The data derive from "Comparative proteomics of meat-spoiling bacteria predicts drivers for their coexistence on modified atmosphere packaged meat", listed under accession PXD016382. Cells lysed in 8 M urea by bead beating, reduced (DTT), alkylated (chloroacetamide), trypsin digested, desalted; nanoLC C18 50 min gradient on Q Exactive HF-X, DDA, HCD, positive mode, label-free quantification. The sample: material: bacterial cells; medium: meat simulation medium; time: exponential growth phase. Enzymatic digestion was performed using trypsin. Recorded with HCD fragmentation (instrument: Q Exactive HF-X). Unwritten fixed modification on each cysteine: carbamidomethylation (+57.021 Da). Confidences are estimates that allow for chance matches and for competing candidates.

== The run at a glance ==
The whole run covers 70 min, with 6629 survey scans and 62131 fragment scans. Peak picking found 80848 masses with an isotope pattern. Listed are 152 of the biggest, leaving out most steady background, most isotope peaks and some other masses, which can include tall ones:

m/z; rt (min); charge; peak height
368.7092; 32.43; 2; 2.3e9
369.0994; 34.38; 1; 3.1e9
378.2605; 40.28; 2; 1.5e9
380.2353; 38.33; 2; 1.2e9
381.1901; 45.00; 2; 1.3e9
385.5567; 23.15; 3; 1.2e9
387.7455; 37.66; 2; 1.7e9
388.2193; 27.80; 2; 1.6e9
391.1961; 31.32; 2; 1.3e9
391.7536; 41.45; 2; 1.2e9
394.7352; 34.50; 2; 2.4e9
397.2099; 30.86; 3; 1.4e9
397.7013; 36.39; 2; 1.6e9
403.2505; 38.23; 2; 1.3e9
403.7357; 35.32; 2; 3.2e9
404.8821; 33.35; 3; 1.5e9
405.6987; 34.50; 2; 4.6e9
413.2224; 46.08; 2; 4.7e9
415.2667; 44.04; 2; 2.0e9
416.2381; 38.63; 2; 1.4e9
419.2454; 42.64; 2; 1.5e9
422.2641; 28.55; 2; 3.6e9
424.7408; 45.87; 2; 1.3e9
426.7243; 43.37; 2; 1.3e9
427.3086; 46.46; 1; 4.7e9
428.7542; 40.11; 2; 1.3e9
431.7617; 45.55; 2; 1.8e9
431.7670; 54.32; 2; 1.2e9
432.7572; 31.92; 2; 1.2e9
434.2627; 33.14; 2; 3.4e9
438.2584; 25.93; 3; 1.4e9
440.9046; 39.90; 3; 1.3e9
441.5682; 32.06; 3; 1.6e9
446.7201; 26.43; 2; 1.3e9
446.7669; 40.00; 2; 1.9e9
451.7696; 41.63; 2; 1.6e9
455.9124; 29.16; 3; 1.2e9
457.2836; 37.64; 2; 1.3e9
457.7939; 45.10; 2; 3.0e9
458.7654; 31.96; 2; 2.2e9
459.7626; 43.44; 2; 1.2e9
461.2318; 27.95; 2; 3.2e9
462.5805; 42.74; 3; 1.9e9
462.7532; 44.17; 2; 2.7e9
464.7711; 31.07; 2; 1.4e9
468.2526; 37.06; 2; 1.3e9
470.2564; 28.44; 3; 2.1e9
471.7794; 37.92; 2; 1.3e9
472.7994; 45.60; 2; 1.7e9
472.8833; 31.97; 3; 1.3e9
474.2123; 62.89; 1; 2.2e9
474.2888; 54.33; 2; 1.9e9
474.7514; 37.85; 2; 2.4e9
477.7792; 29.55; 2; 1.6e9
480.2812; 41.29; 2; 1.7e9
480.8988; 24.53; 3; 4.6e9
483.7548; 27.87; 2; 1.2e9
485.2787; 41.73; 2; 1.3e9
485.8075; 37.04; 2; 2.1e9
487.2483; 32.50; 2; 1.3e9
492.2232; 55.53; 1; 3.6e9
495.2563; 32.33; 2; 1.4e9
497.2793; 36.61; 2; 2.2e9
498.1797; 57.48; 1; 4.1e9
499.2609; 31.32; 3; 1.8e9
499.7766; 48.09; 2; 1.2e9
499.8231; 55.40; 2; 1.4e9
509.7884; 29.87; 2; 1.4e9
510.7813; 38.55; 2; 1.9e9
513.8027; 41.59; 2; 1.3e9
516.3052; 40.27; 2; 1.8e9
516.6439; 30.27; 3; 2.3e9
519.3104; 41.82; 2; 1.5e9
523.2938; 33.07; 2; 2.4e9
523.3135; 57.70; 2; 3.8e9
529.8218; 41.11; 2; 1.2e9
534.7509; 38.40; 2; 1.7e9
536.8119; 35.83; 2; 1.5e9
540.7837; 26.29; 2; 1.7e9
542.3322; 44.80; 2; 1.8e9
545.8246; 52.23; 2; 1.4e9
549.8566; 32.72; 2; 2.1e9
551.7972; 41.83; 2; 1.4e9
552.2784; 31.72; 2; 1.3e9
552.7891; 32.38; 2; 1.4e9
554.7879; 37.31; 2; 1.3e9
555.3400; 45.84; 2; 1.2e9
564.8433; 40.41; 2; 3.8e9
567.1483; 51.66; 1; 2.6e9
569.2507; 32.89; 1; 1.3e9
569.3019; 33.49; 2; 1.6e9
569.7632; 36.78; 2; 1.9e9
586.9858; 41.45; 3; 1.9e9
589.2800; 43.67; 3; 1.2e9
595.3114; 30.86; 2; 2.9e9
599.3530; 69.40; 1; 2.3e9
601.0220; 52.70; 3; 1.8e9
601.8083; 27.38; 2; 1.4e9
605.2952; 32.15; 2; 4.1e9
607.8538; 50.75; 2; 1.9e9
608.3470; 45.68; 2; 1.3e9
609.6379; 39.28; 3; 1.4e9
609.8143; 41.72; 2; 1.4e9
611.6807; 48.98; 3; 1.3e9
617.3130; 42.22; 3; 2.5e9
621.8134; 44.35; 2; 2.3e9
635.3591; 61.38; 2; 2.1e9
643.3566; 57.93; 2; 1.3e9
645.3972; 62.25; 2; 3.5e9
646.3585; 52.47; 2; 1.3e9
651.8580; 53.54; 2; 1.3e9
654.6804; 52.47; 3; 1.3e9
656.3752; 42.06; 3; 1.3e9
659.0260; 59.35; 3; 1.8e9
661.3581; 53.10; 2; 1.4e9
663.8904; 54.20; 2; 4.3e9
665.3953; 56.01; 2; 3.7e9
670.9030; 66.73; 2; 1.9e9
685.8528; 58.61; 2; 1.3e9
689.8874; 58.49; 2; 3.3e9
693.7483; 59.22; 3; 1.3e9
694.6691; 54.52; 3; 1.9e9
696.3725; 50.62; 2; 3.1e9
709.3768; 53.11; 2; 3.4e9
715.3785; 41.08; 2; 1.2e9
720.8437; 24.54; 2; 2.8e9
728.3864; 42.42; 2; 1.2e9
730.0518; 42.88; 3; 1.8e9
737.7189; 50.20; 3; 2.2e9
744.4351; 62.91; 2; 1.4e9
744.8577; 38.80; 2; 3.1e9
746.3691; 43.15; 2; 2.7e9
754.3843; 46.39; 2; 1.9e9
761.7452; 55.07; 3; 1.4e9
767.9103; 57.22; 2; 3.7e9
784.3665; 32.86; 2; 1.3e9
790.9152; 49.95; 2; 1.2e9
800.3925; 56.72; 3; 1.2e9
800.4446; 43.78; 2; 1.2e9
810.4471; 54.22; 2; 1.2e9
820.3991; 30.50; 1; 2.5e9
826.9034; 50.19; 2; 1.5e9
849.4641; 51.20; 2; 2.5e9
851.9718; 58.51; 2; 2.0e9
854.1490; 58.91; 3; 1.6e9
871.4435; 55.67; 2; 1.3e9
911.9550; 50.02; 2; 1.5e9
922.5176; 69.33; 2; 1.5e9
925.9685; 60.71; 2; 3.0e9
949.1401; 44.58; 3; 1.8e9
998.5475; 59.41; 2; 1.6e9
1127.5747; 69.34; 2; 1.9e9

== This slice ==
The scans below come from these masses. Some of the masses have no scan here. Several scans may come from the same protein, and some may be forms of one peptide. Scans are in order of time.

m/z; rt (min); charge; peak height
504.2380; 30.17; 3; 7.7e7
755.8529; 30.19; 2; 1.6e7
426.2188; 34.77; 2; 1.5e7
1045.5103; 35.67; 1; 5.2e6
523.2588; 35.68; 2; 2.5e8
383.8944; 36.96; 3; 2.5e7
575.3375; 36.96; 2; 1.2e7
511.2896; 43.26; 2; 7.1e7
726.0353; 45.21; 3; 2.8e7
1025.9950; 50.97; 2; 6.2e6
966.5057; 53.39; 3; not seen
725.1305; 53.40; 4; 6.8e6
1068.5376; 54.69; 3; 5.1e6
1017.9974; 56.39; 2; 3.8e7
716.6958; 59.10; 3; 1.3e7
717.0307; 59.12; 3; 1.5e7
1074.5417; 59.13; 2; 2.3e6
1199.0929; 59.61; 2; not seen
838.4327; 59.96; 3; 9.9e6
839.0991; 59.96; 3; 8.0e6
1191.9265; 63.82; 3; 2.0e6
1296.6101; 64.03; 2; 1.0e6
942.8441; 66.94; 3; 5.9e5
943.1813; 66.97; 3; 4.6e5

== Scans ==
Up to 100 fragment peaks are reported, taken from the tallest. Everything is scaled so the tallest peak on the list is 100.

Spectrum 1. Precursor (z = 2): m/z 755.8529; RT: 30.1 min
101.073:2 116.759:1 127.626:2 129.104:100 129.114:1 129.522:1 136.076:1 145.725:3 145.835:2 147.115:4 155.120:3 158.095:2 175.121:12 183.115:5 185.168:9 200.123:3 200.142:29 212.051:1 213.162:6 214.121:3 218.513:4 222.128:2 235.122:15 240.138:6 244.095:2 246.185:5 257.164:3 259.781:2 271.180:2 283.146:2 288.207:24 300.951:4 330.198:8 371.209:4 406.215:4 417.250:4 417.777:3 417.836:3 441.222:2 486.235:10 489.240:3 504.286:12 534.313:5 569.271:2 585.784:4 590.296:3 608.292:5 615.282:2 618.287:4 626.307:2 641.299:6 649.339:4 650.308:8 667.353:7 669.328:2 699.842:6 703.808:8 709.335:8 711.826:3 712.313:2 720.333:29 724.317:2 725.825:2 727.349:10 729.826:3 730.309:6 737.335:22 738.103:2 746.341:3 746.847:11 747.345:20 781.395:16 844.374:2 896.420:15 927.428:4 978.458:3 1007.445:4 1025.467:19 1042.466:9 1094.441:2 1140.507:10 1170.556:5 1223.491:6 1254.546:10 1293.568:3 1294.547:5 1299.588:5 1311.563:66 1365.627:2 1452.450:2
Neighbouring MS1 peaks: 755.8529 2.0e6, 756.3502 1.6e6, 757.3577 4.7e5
Proposed sequence: AKGNDEDNYSELR
Posterior probability: 99%
Source protein: Probable transcriptional regulatory protein RAK27_11645 (RAK27_11645, A0AAW9K3K2)
Matched peaks: 129.114 R immonium, 136.076 Y immonium, 158.095 y_1-NH3, 175.121 y_1, 183.115 b_2-NH3, 200.142 b_2, 240.138 b_3-NH3, 257.164 b_3, 271.180 y_2-NH3, 288.207 y_2, 371.209 b_4, 417.250 y_3, 486.235 b_5, 504.286 y_4, 615.282 b_6, 649.339 y_5-H2O, 667.353 y_5, 711.826 y_12-NH3++, 720.333 y_12++, 730.309 b_7, 746.847 prec-H2O++, 747.345 prec-NH3++, 781.395 y_6, 896.420 y_7, 1025.467 y_8, 1223.491 b_11, 1254.546 y_10, 1294.547 y_11-NH3, 1311.563 y_11

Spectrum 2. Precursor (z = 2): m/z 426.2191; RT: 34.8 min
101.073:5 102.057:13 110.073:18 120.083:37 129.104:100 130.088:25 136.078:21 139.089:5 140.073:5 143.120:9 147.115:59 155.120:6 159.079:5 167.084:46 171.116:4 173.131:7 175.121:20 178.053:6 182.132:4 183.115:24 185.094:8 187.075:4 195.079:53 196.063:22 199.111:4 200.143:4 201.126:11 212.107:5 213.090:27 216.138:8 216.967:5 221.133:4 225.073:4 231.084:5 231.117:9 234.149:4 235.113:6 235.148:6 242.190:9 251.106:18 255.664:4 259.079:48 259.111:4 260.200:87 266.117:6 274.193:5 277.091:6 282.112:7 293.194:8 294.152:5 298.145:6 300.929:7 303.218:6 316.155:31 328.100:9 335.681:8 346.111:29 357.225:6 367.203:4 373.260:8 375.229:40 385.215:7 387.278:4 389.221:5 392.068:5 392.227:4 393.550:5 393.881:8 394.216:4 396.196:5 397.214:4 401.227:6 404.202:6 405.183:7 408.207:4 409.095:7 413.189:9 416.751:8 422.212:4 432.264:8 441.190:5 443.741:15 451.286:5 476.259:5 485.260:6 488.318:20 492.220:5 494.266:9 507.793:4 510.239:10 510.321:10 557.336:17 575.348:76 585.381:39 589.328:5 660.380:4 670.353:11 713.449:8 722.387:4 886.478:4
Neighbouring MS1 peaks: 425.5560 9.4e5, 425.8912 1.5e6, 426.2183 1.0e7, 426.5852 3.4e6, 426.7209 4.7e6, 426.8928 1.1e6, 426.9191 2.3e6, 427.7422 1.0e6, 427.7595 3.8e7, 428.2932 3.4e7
Proposed sequence: EM(ox)SLDLK
Posterior probability: 85%
Source protein: Purine nucleoside phosphorylase (RAK27_17435, A0AAW9K6X1)
Matched peaks: 102.057 a_1, 129.104 y_1-H2O, 130.088 y_1-NH3, 147.115 y_1, 213.090 b_2-CH4SO, 242.190 y_2-H2O, 259.079 b_2-H2O, 260.200 y_2, 277.091 b_2, 298.145 int(SLD-H2O), 316.155 int(SLD), 346.111 b_3-H2O, 375.229 y_3, 488.318 y_4, 557.336 y_5-H2O, 575.348 y_5, 722.387 y_6

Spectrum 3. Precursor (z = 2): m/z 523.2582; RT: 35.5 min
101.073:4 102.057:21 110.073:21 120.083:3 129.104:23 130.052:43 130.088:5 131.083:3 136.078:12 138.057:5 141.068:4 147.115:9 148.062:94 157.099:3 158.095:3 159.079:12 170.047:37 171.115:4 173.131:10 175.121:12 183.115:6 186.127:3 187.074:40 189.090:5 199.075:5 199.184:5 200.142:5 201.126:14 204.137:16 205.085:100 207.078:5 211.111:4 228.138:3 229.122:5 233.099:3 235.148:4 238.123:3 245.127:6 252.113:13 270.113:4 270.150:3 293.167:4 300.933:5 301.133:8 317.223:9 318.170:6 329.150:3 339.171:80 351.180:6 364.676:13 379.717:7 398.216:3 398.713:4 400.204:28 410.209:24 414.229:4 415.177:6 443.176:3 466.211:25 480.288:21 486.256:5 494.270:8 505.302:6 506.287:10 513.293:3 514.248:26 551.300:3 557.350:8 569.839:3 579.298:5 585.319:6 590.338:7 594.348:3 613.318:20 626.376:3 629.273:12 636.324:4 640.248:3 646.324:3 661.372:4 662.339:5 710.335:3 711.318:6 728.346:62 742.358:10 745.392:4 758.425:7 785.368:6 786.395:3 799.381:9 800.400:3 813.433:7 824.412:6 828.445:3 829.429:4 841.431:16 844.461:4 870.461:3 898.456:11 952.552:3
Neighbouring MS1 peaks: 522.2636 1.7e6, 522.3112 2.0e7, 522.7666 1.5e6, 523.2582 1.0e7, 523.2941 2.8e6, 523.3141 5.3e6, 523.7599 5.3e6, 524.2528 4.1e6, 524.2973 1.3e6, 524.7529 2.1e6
Proposed sequence: VYHNVDLGE
Posterior probability: 99%
Source protein: Probable transcriptional regulatory protein RAK27_11645 (RAK27_11645, A0AAW9K3K2)
Matched peaks: 102.057 E immonium, 110.073 H immonium, 130.052 y_1-H2O, 136.078 Y immonium, 148.062 y_1, 171.115 int(LG), 187.074 y_2-H2O, 201.126 int(DL-CO), 205.085 y_2, 229.122 int(DL), 235.148 a_2, 252.113 int(HN), 301.133 int(YH), 318.170 y_3, 329.150 int(NVD), 351.180 int(HNV), 364.676 b_6++, 400.204 b_3, 415.177 int(YHN), 466.211 int(HNVD), 486.256 a_4, 514.248 b_4, 585.319 a_5, 613.318 b_5, 710.335 b_6-H2O, 711.318 b_6-NH3, 728.346 b_6, 813.433 a_7, 824.412 b_7-NH3, 841.431 b_7, 870.461 a_8, 898.456 b_8

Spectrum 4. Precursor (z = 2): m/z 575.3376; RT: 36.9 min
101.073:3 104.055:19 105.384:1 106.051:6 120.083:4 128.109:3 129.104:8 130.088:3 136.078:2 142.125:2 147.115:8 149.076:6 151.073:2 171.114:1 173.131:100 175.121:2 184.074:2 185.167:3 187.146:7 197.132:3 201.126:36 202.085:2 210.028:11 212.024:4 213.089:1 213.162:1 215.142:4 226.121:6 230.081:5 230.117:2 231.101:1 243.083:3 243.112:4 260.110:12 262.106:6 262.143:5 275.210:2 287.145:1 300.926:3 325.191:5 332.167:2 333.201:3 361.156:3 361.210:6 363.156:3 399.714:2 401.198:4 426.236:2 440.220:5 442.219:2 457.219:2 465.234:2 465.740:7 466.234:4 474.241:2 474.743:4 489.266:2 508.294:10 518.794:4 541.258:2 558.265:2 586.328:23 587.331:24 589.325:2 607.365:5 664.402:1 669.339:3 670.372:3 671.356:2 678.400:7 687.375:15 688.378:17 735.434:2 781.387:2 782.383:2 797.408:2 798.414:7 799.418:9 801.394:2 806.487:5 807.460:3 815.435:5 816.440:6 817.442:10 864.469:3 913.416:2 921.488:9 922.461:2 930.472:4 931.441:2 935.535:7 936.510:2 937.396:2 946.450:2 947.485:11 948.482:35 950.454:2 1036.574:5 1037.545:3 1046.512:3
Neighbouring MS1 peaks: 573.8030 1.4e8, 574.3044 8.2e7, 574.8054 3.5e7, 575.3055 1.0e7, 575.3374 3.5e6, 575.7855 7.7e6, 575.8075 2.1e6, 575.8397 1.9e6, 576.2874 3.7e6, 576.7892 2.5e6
Proposed sequence: ITEAAEFIKK
Posterior probability: 90%
Source protein: Purine nucleoside phosphorylase (RAK27_17435, A0AAW9K6X1)
Matched peaks: 120.083 F immonium, 129.104 y_1-H2O, 130.088 y_1-NH3, 147.115 y_1, 187.146 a_2, 197.132 b_2-H2O, 215.142 b_2, 275.210 y_2, 518.794 y_9++, 664.402 y_5, 735.434 y_6, 806.487 y_7, 935.535 y_8, 1036.574 y_9
Probable second peptide in the scan: SIMQTPQVDK [z=2] - 201.126 b_2, 262.143 y_2, 332.167 b_3, 361.210 y_3, 586.328 y_5, 687.375 y_6, 815.435 y_7

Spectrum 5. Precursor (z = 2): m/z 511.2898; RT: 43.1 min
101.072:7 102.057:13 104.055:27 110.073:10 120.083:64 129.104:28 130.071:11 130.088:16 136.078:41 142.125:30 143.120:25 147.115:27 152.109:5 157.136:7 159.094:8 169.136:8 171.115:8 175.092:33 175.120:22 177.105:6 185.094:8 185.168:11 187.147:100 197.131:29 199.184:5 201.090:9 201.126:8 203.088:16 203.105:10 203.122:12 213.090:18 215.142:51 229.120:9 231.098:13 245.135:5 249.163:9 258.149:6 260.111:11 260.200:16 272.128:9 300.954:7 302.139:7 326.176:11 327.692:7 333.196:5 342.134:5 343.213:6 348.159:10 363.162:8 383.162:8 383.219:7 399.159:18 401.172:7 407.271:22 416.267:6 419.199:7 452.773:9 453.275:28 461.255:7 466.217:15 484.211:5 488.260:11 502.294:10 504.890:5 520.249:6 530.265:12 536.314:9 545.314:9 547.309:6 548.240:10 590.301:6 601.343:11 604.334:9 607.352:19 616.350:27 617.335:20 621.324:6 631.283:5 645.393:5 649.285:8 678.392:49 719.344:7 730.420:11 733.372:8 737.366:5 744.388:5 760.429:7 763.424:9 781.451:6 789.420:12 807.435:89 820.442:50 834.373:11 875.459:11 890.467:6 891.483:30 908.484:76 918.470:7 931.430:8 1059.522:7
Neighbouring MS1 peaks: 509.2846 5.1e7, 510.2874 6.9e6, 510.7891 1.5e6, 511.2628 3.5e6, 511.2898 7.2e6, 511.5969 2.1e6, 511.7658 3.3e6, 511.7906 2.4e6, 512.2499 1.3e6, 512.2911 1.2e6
Against scan 4, this peptide measures about 128.10 Da lighter. The peaks in common include that scan's b_2 and y_1. Shifted by that mass: that scan's y_5 to 536.314 (y_4 here), y_6 to 607.352 (y_5 here), y_7 to 678.392 (y_6 here), y_8 to 807.435 (y_7 here), y_9 to 908.484 (y_8 here).
Proposed sequence: ITEAAEFIK
Posterior probability: 99%
Source protein: Purine nucleoside phosphorylase (RAK27_17435, A0AAW9K6X1)
Matched peaks: 102.057 E immonium, 120.083 F immonium, 129.104 y_1-H2O, 130.088 y_1-NH3, 147.115 y_1, 187.147 a_2, 197.131 b_2-H2O, 215.142 b_2, 260.200 y_2, 272.128 int(EAA), 302.139 int(TEA), 326.176 b_3-H2O, 348.159 int(AEF), 401.172 int(EAAE), 407.271 y_3, 419.199 int(AAEF), 536.314 y_4, 607.352 y_5, 678.392 y_6, 789.420 y_7-H2O, 807.435 y_7, 875.459 b_8, 890.467 y_8-H2O, 908.484 y_8
Probable second peptide in the scan: MAGFAEQLR [z=2] - 175.120 y_1, 203.088 b_2, 260.111 b_3, 416.267 y_3, 545.314 y_4, 616.350 y_5, 763.424 y_6, 820.442 y_7, 891.483 y_8

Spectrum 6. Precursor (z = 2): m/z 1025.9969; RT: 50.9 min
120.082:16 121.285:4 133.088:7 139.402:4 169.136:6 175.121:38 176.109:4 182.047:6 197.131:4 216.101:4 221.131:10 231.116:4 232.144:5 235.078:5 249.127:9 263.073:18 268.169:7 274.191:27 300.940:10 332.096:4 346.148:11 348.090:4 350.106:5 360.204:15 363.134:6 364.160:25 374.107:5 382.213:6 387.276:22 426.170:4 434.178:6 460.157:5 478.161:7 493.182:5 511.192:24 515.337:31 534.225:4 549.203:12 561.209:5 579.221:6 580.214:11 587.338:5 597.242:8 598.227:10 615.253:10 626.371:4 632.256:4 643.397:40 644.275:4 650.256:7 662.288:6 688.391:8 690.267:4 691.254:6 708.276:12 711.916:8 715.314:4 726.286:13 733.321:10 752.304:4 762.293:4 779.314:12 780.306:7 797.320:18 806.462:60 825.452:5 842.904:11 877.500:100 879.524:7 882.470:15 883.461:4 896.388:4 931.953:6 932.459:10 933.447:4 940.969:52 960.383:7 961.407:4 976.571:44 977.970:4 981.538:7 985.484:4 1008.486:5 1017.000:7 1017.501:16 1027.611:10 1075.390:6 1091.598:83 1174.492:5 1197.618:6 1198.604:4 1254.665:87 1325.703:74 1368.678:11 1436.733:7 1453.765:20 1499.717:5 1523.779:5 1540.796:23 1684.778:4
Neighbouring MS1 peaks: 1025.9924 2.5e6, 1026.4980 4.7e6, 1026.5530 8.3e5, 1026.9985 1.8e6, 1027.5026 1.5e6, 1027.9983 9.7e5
Proposed sequence: FTDM(ox)SQAYDVAYQQIVR
Posterior probability: 99%
Source protein: Purine nucleoside phosphorylase (RAK27_17435, A0AAW9K6X1)
Matched peaks: 120.082 F immonium, 175.121 y_1, 216.101 int(SQ), 221.131 a_2, 231.116 b_2-H2O, 235.078 int(M(ox)S), 249.127 b_2, 263.073 int(DM(ox)), 274.191 y_2, 332.096 int(DM(ox)S-H2O), 346.148 b_3-H2O, 350.106 int(DM(ox)S), 387.276 y_3, 434.178 int(M(ox)SQA), 493.182 b_4-H2O, 511.192 b_4, 515.337 y_4, 534.225 b_5-CH4SO, 580.214 b_5-H2O, 598.227 b_5, 626.371 y_5-NH3, 643.397 y_5, 662.288 b_6-CH4SO, 708.276 b_6-H2O, 726.286 b_6, 733.321 b_7-CH4SO, 779.314 b_7-H2O, 797.320 b_7, 806.462 y_6, 877.500 y_7, 896.388 b_8-CH4SO, 960.383 b_8, 976.571 y_8, 1091.598 y_9, 1174.492 b_10, 1254.665 y_10, 1325.703 y_11, 1436.733 y_12-NH3, 1453.765 y_12, 1523.779 y_13-NH3, 1540.796 y_13

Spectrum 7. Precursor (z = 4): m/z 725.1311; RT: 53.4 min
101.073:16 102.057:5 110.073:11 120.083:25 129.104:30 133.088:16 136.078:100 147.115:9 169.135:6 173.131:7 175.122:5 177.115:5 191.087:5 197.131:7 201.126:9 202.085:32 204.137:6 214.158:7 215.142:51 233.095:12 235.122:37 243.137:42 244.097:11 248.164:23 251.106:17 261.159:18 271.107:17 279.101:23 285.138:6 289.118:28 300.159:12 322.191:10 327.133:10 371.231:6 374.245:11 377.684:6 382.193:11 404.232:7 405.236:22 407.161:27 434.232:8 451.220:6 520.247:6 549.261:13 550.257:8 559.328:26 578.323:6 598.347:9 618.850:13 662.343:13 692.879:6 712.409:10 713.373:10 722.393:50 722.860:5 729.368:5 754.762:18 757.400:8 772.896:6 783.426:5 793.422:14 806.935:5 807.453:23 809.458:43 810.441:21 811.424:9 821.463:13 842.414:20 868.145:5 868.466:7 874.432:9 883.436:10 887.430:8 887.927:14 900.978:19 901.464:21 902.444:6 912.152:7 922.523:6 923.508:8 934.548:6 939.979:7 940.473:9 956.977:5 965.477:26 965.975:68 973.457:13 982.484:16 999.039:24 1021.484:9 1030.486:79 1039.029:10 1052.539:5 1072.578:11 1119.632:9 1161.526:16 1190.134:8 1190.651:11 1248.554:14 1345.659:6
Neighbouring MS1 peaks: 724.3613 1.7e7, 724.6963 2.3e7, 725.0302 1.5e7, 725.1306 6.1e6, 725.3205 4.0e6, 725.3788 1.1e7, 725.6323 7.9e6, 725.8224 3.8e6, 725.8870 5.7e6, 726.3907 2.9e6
Proposed sequence: YDQIPHFPVSTVEGHAGQLVYGQLGGK
Posterior probability: 99%
Source protein: Purine nucleoside phosphorylase (RAK27_17435, A0AAW9K6X1)
Matched peaks: 101.073 Q immonium, 102.057 E immonium, 110.073 H immonium, 120.083 F immonium, 129.104 y_1-H2O, 136.078 Y immonium, 147.115 y_1, 169.135 int(PV-CO), 173.131 int(TV-CO), 197.131 int(PV), 201.126 int(TV), 204.137 y_2, 235.122 int(PH), 244.097 int(DQ), 251.106 a_2, 261.159 y_3, 279.101 b_2, 285.138 int(HF), 374.245 y_4, 377.684 b_6++, 382.193 int(PHF), 407.161 b_3, 451.220 b_7++, 520.247 b_4, 559.328 y_6, 692.879 y_14++, 722.393 y_7, 757.400 y_15++, 793.422 y_23+++, 806.935 y_16++, 821.463 y_8, 900.978 y_18++, 912.152 y_26+++, 934.548 y_9, 982.484 b_18++, 999.039 y_20++, 1039.029 b_19++, 1072.578 y_21++, 1119.632 y_11

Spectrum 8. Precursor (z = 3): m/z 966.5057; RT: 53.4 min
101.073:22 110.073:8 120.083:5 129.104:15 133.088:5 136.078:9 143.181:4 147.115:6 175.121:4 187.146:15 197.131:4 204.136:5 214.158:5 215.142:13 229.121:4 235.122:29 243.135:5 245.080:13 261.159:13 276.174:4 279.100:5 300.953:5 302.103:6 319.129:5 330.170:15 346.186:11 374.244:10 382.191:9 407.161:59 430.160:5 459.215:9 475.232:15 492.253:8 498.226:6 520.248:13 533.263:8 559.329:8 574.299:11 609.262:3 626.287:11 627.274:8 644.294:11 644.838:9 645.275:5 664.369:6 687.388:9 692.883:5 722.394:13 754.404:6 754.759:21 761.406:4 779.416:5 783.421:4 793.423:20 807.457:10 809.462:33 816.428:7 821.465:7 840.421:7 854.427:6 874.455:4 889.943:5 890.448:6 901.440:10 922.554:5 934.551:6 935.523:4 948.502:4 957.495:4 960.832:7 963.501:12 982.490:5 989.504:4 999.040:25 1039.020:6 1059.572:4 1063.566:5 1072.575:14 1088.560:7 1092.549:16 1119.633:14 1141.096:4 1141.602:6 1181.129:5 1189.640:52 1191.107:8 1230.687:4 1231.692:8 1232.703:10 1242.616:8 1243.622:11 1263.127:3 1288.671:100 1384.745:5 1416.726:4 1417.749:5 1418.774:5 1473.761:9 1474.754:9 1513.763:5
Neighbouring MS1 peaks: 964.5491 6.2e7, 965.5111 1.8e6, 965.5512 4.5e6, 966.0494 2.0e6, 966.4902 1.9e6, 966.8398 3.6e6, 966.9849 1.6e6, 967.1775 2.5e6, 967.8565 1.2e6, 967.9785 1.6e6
The same neutral mass as scan 7, in a different charge state and at about the same time. Recurring here: that scan's y_6, y_7, y_8, y_9, y_11, y_14++, y_20++ and y_21++.
Proposed sequence: YDQIPHFPVSTVEGHAGQLVYGQLGGK
Posterior probability: 99%
Source protein: Purine nucleoside phosphorylase (RAK27_17435, A0AAW9K6X1)
Matched peaks: 101.073 Q immonium, 110.073 H immonium, 120.083 F immonium, 129.104 y_1-H2O, 136.078 Y immonium, 147.115 y_1, 204.136 y_2, 261.159 y_3, 279.100 b_2, 374.244 y_4, 382.191 int(PHF), 407.161 b_3, 492.253 a_4, 520.248 b_4, 559.329 y_6, 664.369 y_13++, 692.883 y_14++, 722.394 y_7, 821.465 y_8, 854.427 b_15++, 889.943 b_16++, 890.448 b_16++ isotope, 901.440 b_7, 934.551 y_9, 960.832 prec-NH3+++, 982.490 b_18++, 999.040 y_20++, 1039.020 b_19++, 1063.566 y_21-H2O++, 1072.575 y_21++, 1088.560 b_20++, 1119.633 y_11, 1141.096 y_22++, 1141.602 y_22++ isotope, 1181.129 y_23-NH3++, 1189.640 y_23++, 1384.745 y_14, 1513.763 b_13
Probable second peptide in the scan: TLDEGQPVEFEIVEGNR [z=2] - 175.121 y_1, 215.142 b_2, 330.170 b_3, 346.186 y_3, 459.215 b_4, 475.232 y_4, 574.299 y_5, 644.294 b_6, 687.388 y_6, 816.428 y_7, 840.421 b_8, 963.501 y_8, 1092.549 y_9, 1288.671 y_11, 1416.726 y_12, 1473.761 y_13

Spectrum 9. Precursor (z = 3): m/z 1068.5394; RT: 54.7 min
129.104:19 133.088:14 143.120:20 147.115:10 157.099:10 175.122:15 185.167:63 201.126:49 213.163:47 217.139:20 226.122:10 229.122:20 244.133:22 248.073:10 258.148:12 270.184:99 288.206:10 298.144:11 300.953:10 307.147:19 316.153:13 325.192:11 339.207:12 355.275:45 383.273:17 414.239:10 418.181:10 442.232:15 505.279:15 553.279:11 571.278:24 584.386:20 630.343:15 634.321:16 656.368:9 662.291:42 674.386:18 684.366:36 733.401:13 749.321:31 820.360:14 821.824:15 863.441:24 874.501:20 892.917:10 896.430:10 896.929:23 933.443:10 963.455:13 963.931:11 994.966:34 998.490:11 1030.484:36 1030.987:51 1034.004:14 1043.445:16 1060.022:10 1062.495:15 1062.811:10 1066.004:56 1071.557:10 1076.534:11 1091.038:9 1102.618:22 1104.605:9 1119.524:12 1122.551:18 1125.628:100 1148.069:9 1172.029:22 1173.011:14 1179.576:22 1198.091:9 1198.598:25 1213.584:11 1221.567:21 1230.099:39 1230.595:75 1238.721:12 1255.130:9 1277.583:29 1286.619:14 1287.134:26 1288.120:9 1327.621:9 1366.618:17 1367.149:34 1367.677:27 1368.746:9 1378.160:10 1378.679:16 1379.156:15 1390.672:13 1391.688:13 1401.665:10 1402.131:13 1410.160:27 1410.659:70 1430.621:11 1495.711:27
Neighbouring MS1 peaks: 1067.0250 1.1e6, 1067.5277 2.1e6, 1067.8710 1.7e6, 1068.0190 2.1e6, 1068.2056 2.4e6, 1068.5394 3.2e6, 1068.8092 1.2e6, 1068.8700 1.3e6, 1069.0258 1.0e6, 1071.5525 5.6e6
Proposed sequence: VIGISCITNLAAGM(ox)QESLNHDEVVETTQR with an M+2 precursor
Posterior probability: 55%
Lower-ranked matches: VIGISCITN(deam)LAAGM(ox)QESLNHDEVVETTQR with an M+1 precursor (prob. 40%)
Source protein: Purine nucleoside phosphorylase (RAK27_17435, A0AAW9K6X1)
Matched peaks (top candidate): 175.122 y_1, 185.167 a_2, 213.163 b_2, 244.133 y_4-H2O++, 258.148 int(GIS), 270.184 b_3, 355.275 a_4, 383.273 b_4, 418.181 int(GISC), 505.279 y_4, 630.343 b_6, 634.321 y_5, 733.401 y_6, 892.917 y_15++, 994.966 y_17++, 998.490 y_18-CH4SO++, 1030.484 y_18++, 1030.987 y_18++ isotope, 1034.004 y_19-CH4SO++, 1066.004 y_19++, 1076.534 y_9, 1122.551 y_20++, 1125.628 b_11-NH3, 1179.576 y_21++, 1198.091 y_22-CH4SO++, 1198.598 y_22-CH4SO++ isotope, 1213.584 y_10, 1221.567 y_22-NH3++, 1230.099 y_22++, 1230.595 y_22++ isotope, 1286.619 y_23++, 1327.621 y_11, 1366.618 y_24++, 1378.160 y_25-CH4SO++, 1390.672 b_26-H2O++, 1401.665 y_25-NH3++, 1410.160 y_25++, 1410.659 y_25++ isotope

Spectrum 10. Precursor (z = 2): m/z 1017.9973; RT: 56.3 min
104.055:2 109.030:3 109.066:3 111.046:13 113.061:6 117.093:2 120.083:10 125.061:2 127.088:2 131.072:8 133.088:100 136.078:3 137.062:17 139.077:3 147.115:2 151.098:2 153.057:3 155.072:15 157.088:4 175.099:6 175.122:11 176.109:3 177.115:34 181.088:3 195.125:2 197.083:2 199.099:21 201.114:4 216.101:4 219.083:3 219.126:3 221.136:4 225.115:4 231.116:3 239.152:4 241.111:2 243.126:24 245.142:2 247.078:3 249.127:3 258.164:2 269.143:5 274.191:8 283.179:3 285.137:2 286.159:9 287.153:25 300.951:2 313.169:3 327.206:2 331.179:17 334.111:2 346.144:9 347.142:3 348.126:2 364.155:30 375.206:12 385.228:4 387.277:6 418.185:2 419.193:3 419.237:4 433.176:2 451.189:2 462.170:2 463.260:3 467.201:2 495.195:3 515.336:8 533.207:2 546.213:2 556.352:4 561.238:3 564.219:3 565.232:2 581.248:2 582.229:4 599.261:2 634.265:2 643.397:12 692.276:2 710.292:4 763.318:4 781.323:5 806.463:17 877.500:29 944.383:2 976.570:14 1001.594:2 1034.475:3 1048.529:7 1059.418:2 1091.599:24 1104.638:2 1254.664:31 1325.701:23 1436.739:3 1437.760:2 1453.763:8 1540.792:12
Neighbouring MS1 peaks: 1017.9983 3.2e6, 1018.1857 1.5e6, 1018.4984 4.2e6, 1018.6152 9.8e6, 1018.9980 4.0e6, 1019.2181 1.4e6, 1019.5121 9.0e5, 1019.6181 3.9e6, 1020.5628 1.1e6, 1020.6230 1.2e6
Relative to scan 6, the neutral mass is about 16.00 Da lighter. Shared peaks include that scan's y_6, y_7, y_8, y_9, y_10, y_11, y_12 and y_13. Moved by the same mass: that scan's b_4 to 495.195, b_5 to 582.229, b_6 to 710.292, b_7 to 781.323.
Proposed sequence: FTDMSQAYDVAYQQIVR
Posterior probability: 99%
Source protein: Purine nucleoside phosphorylase (RAK27_17435, A0AAW9K6X1)
Matched peaks: 104.055 M immonium, 120.083 F immonium, 136.078 Y immonium, 175.122 y_1, 231.116 b_2-H2O, 249.127 b_2, 274.191 y_2, 334.111 int(DMS), 346.144 b_3-H2O, 347.142 int(MSQ), 348.126 int(TDM), 364.155 b_3, 387.277 y_3, 462.170 int(DMSQ), 467.201 a_4, 495.195 b_4, 515.336 y_4, 564.219 b_5-H2O, 582.229 b_5, 643.397 y_5, 692.276 b_6-H2O, 710.292 b_6, 763.318 b_7-H2O, 781.323 b_7, 806.463 y_6, 877.500 y_7, 976.570 y_8, 1059.418 b_9, 1091.599 y_9, 1254.664 y_10, 1325.701 y_11, 1436.739 y_12-NH3, 1453.763 y_12, 1540.792 y_13

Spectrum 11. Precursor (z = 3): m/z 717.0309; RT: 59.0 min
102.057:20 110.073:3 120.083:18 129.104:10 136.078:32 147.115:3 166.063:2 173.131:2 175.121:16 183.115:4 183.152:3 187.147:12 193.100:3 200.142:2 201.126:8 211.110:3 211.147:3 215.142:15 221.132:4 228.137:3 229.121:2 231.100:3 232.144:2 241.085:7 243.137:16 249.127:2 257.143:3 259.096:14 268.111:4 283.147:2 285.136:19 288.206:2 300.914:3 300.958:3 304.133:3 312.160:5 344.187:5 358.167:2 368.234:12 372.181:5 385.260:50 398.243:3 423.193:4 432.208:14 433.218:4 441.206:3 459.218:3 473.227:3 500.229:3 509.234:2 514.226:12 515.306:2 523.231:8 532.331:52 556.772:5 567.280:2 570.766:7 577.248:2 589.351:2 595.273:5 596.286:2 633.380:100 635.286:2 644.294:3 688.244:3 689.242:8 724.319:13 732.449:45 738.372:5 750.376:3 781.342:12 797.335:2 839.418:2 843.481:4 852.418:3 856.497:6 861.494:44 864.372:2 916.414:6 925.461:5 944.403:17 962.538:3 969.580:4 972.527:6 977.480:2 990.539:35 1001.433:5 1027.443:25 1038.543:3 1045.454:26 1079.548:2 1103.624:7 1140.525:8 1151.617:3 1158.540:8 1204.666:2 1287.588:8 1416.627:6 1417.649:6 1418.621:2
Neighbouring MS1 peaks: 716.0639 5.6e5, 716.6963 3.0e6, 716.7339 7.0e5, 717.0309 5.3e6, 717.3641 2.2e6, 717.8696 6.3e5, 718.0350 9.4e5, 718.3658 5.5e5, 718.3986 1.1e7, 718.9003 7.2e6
Proposed sequence: FHFYEGYTLEEVTFPIR with an M+1 precursor
Posterior probability: 99%
Source protein: Purine nucleoside phosphorylase (RAK27_17435, A0AAW9K6X1)
Matched peaks: 102.057 E immonium, 110.073 H immonium, 120.083 F immonium, 136.078 Y immonium, 173.131 int(VT-CO), 175.121 y_1, 183.115 int(VT-H2O), 183.152 int(PI-CO), 187.147 int(TL-CO), 201.126 int(VT), 211.110 int(EV-H2O), 211.147 int(PI), 215.142 int(TL), 221.132 int(TF-CO), 229.121 int(EV), 231.100 int(EE-CO), 241.085 int(EE-H2O), 243.137 int(LE), 249.127 int(TF), 257.143 a_2, 259.096 int(EE), 285.136 b_2, 288.206 y_2, 344.187 int(TLE), 358.167 int(EEV), 368.234 y_3-NH3, 372.181 int(LEE), 385.260 y_3, 432.208 b_3, 473.227 int(TLEE), 514.226 b_8-H2O++, 515.306 y_4-NH3, 523.231 b_8++, 532.331 y_4, 567.280 a_4, 570.766 b_9-H2O++, 577.248 int(HFYE), 595.273 b_4, 633.380 y_5, 635.286 b_10-H2O++, 644.294 b_10++, 724.319 b_5, 732.449 y_6, 781.342 b_6, 843.481 y_7-H2O, 861.494 y_7, 916.414 a_7, 944.403 b_7, 972.527 y_8-H2O, 990.539 y_8, 1027.443 b_8-H2O, 1045.454 b_8, 1103.624 y_9, 1140.525 b_9-H2O, 1158.540 b_9, 1204.666 y_10, 1287.588 b_10, 1416.627 b_11

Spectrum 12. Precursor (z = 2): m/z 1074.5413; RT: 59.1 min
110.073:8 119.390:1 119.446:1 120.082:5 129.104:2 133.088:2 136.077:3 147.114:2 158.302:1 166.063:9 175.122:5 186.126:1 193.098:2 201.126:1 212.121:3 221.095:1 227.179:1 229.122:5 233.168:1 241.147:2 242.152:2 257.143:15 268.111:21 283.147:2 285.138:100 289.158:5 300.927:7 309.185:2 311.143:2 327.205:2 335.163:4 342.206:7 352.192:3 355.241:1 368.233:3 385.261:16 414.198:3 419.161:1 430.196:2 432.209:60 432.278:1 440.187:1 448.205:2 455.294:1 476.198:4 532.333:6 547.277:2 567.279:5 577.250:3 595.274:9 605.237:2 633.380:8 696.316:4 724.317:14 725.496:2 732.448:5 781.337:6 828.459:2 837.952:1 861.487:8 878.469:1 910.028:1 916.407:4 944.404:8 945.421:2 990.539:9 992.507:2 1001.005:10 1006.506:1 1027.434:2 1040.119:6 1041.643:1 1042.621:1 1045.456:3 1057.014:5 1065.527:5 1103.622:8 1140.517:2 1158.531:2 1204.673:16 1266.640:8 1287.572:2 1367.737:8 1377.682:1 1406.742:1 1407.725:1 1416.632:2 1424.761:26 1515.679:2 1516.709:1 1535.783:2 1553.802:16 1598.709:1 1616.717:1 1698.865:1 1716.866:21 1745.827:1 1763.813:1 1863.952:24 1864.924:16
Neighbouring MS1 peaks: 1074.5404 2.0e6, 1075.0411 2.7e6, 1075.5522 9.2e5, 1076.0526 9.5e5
Proposed sequence: FHFYEGYTLEEVTFPIR
Posterior probability: 99%
Source protein: Purine nucleoside phosphorylase (RAK27_17435, A0AAW9K6X1)
Matched peaks: 110.073 H immonium, 120.082 F immonium, 136.077 Y immonium, 175.122 y_1, 193.098 int(GY-CO), 201.126 int(VT), 221.095 int(GY), 229.122 int(EV), 257.143 a_2, 283.147 int(FY-CO), 285.138 b_2, 311.143 int(FY), 368.233 y_3-NH3, 385.261 y_3, 414.198 b_3-H2O, 432.209 b_3, 440.187 int(FYE), 448.205 int(HFY), 532.333 y_4, 567.279 a_4, 577.250 int(HFYE), 595.274 b_4, 633.380 y_5, 724.317 b_5, 732.448 y_6, 781.337 b_6, 861.487 y_7, 916.407 a_7, 944.404 b_7, 990.539 y_8, 1001.005 y_16++, 1027.434 b_8-H2O, 1045.456 b_8, 1065.527 prec-H2O++, 1103.622 y_9, 1158.531 b_9, 1204.673 y_10, 1287.572 b_10, 1367.737 y_11, 1406.742 y_12-H2O, 1407.725 y_12-NH3, 1416.632 b_11, 1424.761 y_12, 1535.783 y_13-H2O, 1553.802 y_13, 1698.865 y_14-H2O, 1716.866 y_14, 1763.813 b_14, 1863.952 y_15

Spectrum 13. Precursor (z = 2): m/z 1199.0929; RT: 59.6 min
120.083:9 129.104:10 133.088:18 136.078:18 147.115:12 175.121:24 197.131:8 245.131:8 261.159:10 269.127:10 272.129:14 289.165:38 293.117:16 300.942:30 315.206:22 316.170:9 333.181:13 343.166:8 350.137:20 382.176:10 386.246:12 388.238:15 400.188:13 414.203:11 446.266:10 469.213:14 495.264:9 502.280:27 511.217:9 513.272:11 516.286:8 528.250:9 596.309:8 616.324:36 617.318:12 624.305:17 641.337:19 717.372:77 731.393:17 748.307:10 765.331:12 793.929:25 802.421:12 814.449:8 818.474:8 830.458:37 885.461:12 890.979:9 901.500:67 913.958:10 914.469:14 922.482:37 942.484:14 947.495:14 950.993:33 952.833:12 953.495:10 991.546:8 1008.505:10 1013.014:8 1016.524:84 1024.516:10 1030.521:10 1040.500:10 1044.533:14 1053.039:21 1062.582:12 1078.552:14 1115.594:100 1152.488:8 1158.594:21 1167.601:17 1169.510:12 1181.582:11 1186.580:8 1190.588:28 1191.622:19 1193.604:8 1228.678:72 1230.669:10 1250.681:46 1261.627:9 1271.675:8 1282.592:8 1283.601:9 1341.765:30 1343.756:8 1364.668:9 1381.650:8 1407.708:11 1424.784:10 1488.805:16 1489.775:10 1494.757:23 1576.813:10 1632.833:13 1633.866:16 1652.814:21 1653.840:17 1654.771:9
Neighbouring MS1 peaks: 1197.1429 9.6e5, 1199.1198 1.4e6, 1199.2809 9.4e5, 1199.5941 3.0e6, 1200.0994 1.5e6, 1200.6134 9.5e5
Proposed sequence: YEGFGPNGSM(ox)IIVDALTNNVNR
Posterior probability: 99%
Source protein: Probable transcriptional regulatory protein RAK27_11645 (RAK27_11645, A0AAW9K3K2)
Matched peaks: 120.083 F immonium, 136.078 Y immonium, 175.121 y_1, 269.127 int(GPN), 289.165 y_2, 293.117 b_2, 350.137 b_3, 388.238 y_3, 502.280 y_4, 616.324 y_5, 717.372 y_6, 748.307 b_7-NH3, 765.331 b_7, 830.458 y_7, 901.500 y_8, 922.482 y_17++, 942.484 y_18-NH3++, 950.993 y_18++, 1016.524 y_9, 1044.533 y_20-NH3++, 1053.039 y_20++, 1115.594 y_10, 1152.488 b_11-NH3, 1169.510 b_11, 1190.588 prec-NH3++, 1228.678 y_11, 1282.592 b_12, 1283.601 b_12 isotope, 1341.765 y_12, 1488.805 y_13

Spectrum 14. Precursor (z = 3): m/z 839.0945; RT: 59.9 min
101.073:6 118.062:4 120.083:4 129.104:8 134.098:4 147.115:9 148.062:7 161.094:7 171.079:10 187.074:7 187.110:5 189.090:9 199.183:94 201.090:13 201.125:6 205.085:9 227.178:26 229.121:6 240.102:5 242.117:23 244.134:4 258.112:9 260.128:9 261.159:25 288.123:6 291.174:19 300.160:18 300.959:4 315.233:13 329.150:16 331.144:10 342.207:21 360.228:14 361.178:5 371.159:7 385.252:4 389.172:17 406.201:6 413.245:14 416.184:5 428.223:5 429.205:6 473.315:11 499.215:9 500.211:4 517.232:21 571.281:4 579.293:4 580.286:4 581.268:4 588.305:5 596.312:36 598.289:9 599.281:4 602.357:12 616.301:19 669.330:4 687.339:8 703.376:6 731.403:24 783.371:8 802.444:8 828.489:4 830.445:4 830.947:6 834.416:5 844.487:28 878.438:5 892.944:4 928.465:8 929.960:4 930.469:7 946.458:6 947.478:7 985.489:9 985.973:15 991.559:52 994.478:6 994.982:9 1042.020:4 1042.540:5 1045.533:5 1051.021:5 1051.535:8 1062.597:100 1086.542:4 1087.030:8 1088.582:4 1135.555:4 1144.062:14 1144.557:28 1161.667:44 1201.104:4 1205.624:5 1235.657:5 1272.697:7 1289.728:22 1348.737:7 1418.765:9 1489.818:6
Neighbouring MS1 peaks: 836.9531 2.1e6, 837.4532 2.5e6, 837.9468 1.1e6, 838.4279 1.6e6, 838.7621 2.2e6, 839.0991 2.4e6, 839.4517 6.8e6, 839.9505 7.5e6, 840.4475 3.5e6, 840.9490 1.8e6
Proposed sequence: LIDALEDLDDVQKVYHNVDLGE with an M+2 precursor
Posterior probability: 90%
Source protein: Probable transcriptional regulatory protein RAK27_11645 (RAK27_11645, A0AAW9K3K2)
Matched peaks: 101.073 Q immonium, 148.062 y_1, 187.074 y_2-H2O, 199.183 a_2, 205.085 y_2, 227.178 b_2, 300.160 y_3-H2O, 329.150 int(NVD), 342.207 b_3, 385.252 a_4, 413.245 b_4, 429.205 int(DALE), 783.371 y_7, 929.960 y_16++, 930.469 y_16++ isotope, 985.973 y_17-NH3++, 994.478 y_17++, 994.982 y_17++ isotope, 1042.020 y_18-H2O++, 1051.021 y_18++, 1086.542 y_19++, 1144.062 y_20++, 1144.557 y_20++ isotope

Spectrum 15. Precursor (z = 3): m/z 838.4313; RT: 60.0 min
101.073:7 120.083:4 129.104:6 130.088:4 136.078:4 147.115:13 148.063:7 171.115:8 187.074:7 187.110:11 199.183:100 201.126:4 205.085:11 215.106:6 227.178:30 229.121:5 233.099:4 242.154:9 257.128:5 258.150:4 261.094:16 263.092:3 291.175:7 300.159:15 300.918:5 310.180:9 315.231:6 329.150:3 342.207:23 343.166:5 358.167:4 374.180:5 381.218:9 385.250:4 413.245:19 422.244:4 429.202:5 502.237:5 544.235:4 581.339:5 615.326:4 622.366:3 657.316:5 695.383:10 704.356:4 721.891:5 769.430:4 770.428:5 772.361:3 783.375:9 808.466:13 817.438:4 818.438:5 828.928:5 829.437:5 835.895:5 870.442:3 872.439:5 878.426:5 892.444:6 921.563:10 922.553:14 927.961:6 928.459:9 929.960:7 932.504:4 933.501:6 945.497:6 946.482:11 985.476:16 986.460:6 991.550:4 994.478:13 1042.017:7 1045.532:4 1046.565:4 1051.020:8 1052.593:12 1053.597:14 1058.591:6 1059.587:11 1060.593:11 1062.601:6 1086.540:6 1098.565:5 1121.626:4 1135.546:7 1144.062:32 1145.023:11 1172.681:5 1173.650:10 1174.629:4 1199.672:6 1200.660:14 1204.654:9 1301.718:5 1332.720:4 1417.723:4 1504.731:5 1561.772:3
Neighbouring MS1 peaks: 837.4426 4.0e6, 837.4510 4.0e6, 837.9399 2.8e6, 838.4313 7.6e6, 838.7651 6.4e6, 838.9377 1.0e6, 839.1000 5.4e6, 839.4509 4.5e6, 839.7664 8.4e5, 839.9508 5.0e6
Compared with scan 3, this peptide measures about 1467.77 Da heavier. Shared peaks include scan 3's y_1 and y_2. Moved by the same mass, divided by the ion's charge: that scan's b_6++ to 1098.565 (b_19++ here).
Proposed sequence: LIDALEDLDDVQKVYHNVDLGE
Posterior probability: 90%
Source protein: Probable transcriptional regulatory protein RAK27_11645 (RAK27_11645, A0AAW9K3K2)
Matched peaks: 101.073 Q immonium, 136.078 Y immonium, 148.063 y_1, 187.074 y_2-H2O, 199.183 a_2, 205.085 y_2, 227.178 b_2, 300.159 y_3-H2O, 329.150 int(NVD), 342.207 b_3, 343.166 int(DVQ), 358.167 int(LED), 385.250 a_4, 413.245 b_4, 429.202 int(DALE), 783.375 y_7, 872.439 y_15++, 929.960 y_16++, 985.476 y_17-H2O++, 994.478 y_17++, 1042.017 y_18-H2O++, 1051.020 y_18++, 1086.540 y_19++, 1098.565 b_19++, 1135.546 y_20-NH3++, 1144.062 y_20++
Probable second peptide in the scan: MEIQLLQIDAELEK [z=2] - 147.115 y_1, 261.094 b_2, 374.180 b_3, 502.237 b_4, 615.326 b_5, 704.356 y_6, 817.438 y_7, 945.497 y_8, 1058.591 y_9

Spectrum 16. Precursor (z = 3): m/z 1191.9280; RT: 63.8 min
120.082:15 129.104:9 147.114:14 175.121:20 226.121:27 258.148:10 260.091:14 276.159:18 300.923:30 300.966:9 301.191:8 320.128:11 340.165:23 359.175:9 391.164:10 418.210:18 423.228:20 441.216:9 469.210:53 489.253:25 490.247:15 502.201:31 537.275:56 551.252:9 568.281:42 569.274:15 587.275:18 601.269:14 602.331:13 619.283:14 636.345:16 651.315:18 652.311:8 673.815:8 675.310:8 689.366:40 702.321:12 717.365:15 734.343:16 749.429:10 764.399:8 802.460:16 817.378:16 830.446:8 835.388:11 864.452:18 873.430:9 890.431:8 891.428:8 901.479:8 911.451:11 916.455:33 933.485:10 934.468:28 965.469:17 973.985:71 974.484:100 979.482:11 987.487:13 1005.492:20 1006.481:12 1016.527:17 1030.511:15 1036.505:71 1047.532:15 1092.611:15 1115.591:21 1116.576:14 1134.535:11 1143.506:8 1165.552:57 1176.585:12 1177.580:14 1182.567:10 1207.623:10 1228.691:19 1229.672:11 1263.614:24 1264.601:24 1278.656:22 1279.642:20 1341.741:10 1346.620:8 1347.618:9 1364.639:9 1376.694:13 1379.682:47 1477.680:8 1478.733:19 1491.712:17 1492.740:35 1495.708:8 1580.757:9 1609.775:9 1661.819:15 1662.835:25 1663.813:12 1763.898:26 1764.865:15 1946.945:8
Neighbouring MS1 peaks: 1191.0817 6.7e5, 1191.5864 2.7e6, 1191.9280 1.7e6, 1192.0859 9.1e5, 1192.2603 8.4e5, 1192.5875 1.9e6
Proposed sequence: ASGIEEFTVAETEM(ox)LPQNEVTLEGDDLVNFEK with an M+3 precursor
Posterior probability: 90%
Source protein: Probable transcriptional regulatory protein RAK27_11645 (RAK27_11645, A0AAW9K3K2)
Matched peaks: 120.082 F immonium, 129.104 y_1-H2O, 147.114 y_1, 258.148 y_2-H2O, 276.159 y_2, 340.165 int(PQN), 391.164 int(NFE), 423.228 y_3, 469.210 int(PQNE), 490.247 y_8++, 537.275 y_4, 568.281 int(PQNEV), 587.275 b_6, 636.345 y_5, 734.343 b_7, 749.429 y_6, 817.378 b_8-H2O, 835.388 b_8, 864.452 y_7, 916.455 b_9-H2O, 934.468 b_9, 965.469 y_17-NH3++, 973.985 y_17++, 974.484 y_17++ isotope, 979.482 y_8, 987.487 b_10-H2O, 1005.492 b_10, 1030.511 y_18++, 1036.505 y_9, 1134.535 b_11, 1165.552 y_10, 1278.656 y_11, 1346.620 b_13-H2O, 1347.618 b_13-H2O isotope, 1364.639 b_13, 1379.682 y_12, 1478.733 y_13, 1492.740 y_26++, 1946.945 y_17

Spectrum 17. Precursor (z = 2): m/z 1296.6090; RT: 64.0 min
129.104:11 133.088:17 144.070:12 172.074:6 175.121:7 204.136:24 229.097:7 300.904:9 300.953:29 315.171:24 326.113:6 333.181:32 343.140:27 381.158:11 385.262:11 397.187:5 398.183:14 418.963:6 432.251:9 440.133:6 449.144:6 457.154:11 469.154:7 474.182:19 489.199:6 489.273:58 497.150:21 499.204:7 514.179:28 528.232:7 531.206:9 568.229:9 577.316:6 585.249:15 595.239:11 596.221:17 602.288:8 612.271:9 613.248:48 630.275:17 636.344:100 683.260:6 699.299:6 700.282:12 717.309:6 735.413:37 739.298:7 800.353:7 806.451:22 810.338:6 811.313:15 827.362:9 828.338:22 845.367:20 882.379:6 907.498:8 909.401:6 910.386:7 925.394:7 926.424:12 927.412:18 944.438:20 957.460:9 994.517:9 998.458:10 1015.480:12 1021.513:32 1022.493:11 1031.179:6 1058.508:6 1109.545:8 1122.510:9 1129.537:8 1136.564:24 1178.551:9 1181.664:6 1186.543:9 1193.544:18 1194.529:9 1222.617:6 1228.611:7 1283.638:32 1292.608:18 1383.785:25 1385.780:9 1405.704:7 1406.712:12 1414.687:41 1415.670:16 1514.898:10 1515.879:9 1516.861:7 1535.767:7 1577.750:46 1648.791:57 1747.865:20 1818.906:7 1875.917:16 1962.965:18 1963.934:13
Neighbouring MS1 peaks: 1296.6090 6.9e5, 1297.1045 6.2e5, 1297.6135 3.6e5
Proposed sequence: NGGNMGVSGAVAYMFDNTAVFGVEGK
Posterior probability: 99%
Source protein: Probable transcriptional regulatory protein RAK27_11645 (RAK27_11645, A0AAW9K3K2)
Matched peaks: 129.104 y_1-H2O, 172.074 b_2, 204.136 y_2, 229.097 b_3, 315.171 y_3-H2O, 326.113 b_4-NH3, 333.181 y_3, 343.140 b_4, 432.251 y_4, 457.154 b_5-NH3, 474.182 b_5, 489.273 y_5, 514.179 b_6-NH3, 531.206 b_6, 613.248 b_7-NH3, 630.275 b_7, 636.344 y_6, 699.299 b_8-H2O, 700.282 b_8-NH3, 717.309 b_8, 735.413 y_7, 806.451 y_8, 827.362 b_10-H2O, 828.338 b_10-NH3, 845.367 b_10, 907.498 y_9, 926.424 b_11-H2O, 927.412 b_11-NH3, 944.438 b_11, 998.458 b_12-NH3, 1015.480 b_12, 1136.564 y_11, 1178.551 b_13, 1283.638 y_12, 1414.687 y_13, 1577.750 y_14, 1648.791 y_15, 1747.865 y_16, 1818.906 y_17, 1875.917 y_18, 1962.965 y_19

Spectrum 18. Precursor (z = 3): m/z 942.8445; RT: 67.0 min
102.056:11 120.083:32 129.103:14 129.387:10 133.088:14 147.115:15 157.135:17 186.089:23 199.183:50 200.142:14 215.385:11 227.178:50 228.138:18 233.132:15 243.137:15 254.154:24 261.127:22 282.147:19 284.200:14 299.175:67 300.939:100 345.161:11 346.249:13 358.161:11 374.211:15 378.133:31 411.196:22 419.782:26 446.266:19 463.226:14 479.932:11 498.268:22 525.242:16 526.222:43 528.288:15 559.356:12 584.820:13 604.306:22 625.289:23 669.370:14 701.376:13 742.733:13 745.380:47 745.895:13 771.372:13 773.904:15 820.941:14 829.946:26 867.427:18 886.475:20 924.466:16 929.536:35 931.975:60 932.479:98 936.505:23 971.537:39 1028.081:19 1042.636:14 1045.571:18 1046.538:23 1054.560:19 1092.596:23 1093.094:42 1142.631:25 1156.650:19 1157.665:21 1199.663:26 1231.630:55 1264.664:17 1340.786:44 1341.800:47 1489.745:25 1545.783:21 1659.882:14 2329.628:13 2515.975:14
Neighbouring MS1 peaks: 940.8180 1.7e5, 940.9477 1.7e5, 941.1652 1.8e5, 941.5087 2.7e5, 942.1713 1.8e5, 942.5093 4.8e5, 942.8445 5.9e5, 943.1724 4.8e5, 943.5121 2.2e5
Proposed sequence: QGIEDVEIGLILGSGLGELGDEVGEAKK with an M+1 precursor
Posterior probability: 99%
Source protein: Purine nucleoside phosphorylase (RAK27_17435, A0AAW9K6X1)
Matched peaks: 102.056 E immonium, 129.103 y_1-H2O, 147.115 y_1, 186.089 b_2, 228.138 int(GLG), 282.147 b_3-NH3, 284.200 int(IGL), 299.175 b_3, 346.249 y_3, 411.196 b_4-NH3, 525.242 b_5-H2O, 526.222 b_5-NH3, 625.289 b_6-NH3, 701.376 y_14++, 771.372 b_7, 820.941 y_17-H2O++, 829.946 y_17++, 867.427 b_8-NH3, 886.475 y_18++, 932.479 y_9, 936.505 prec-H2O+++, 971.537 y_20++, 1028.081 y_21++, 1045.571 y_10, 1054.560 b_10, 1092.596 y_22++, 1093.094 y_22++ isotope, 1199.663 y_24++, 1231.630 y_12, 1545.783 y_16

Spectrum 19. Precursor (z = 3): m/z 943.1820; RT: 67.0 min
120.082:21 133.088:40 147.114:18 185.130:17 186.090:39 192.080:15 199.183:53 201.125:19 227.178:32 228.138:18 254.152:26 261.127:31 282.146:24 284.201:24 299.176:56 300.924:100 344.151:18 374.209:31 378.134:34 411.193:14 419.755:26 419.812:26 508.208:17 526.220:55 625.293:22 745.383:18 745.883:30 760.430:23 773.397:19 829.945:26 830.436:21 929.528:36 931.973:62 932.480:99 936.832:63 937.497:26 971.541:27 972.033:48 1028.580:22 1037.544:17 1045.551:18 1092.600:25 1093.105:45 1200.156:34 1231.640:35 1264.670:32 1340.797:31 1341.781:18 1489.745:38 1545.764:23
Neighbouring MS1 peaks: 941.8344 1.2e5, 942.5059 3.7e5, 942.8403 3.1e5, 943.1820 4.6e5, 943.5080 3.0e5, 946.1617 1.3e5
Proposed sequence: QGIEDVEIGLILGSGLGELGDEVGEAKK with an M+2 precursor
Posterior probability: 90%
Source protein: Purine nucleoside phosphorylase (RAK27_17435, A0AAW9K6X1)
Matched peaks: 147.114 y_1, 186.090 b_2, 228.138 int(GLG), 282.146 b_3-NH3, 284.201 int(IGL), 299.176 b_3, 344.151 int(EDV), 411.193 b_4-NH3, 526.220 b_5-NH3, 625.293 b_6-NH3, 760.430 y_7, 773.397 y_16++, 829.945 y_17++, 932.480 y_9, 936.832 prec-NH3+++, 971.541 y_20++, 1045.551 y_10, 1092.600 y_22++, 1093.105 y_22++ isotope, 1231.640 y_12

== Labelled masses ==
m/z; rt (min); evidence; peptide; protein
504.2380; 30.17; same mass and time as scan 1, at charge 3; AKGNDEDNYSELR; Probable transcriptional regulatory protein RAK27_11645 (A0AAW9K3K2)
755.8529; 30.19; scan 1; AKGNDEDNYSELR; Probable transcriptional regulatory protein RAK27_11645 (A0AAW9K3K2)
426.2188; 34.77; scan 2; EM(ox)SLDLK; Purine nucleoside phosphorylase (A0AAW9K6X1)
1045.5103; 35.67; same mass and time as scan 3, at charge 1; VYHNVDLGE; Probable transcriptional regulatory protein RAK27_11645 (A0AAW9K3K2)
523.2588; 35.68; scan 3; VYHNVDLGE; Probable transcriptional regulatory protein RAK27_11645 (A0AAW9K3K2)
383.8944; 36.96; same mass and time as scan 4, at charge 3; ITEAAEFIKK; Purine nucleoside phosphorylase (A0AAW9K6X1)
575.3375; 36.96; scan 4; ITEAAEFIKK; Purine nucleoside phosphorylase (A0AAW9K6X1)
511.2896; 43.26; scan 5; ITEAAEFIK; Purine nucleoside phosphorylase (A0AAW9K6X1)
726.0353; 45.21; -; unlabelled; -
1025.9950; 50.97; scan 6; FTDM(ox)SQAYDVAYQQIVR; Purine nucleoside phosphorylase (A0AAW9K6X1)
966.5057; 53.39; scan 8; YDQIPHFPVSTVEGHAGQLVYGQLGGK; Purine nucleoside phosphorylase (A0AAW9K6X1)
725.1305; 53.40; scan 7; YDQIPHFPVSTVEGHAGQLVYGQLGGK; Purine nucleoside phosphorylase (A0AAW9K6X1)
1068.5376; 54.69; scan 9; VIGISCITNLAAGM(ox)QESLNHDEVVETTQR with an M+2 precursor (uncertain); Purine nucleoside phosphorylase (A0AAW9K6X1)
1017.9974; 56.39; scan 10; FTDMSQAYDVAYQQIVR; Purine nucleoside phosphorylase (A0AAW9K6X1)
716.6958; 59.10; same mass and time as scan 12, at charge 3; FHFYEGYTLEEVTFPIR; Purine nucleoside phosphorylase (A0AAW9K6X1)
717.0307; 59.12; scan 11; FHFYEGYTLEEVTFPIR with an M+1 precursor; Purine nucleoside phosphorylase (A0AAW9K6X1)
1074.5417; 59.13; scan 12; FHFYEGYTLEEVTFPIR; Purine nucleoside phosphorylase (A0AAW9K6X1)
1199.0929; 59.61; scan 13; YEGFGPNGSM(ox)IIVDALTNNVNR; Probable transcriptional regulatory protein RAK27_11645 (A0AAW9K3K2)
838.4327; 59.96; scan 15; LIDALEDLDDVQKVYHNVDLGE; Probable transcriptional regulatory protein RAK27_11645 (A0AAW9K3K2)
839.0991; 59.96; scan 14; LIDALEDLDDVQKVYHNVDLGE with an M+2 precursor; Probable transcriptional regulatory protein RAK27_11645 (A0AAW9K3K2)
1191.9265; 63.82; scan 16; ASGIEEFTVAETEM(ox)LPQNEVTLEGDDLVNFEK with an M+3 precursor; Probable transcriptional regulatory protein RAK27_11645 (A0AAW9K3K2)
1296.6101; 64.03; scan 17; NGGNMGVSGAVAYMFDNTAVFGVEGK; Probable transcriptional regulatory protein RAK27_11645 (A0AAW9K3K2)
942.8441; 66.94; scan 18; QGIEDVEIGLILGSGLGELGDEVGEAKK with an M+1 precursor; Purine nucleoside phosphorylase (A0AAW9K6X1)
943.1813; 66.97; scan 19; QGIEDVEIGLILGSGLGELGDEVGEAKK with an M+2 precursor; Purine nucleoside phosphorylase (A0AAW9K6X1)

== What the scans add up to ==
- Scans 1, 3, 13, 14, 15, 16 and 17: 6 peptides of Probable transcriptional regulatory protein RAK27_11645 (RAK27_11645, A0AAW9K3K2). These scans cover residues 71-105, 117-142 and 186-239 of its 239 residues.
- Scans 2, 4, 5, 6, 7, 8, 9, 10, 11, 12, 18 and 19: 8 peptides of Purine nucleoside phosphorylase (RAK27_17435, A0AAW9K6X1). These scans cover residues 9-46, 49-75, 84-100, 155-171, 176-182 and 229-257 of its 273 residues.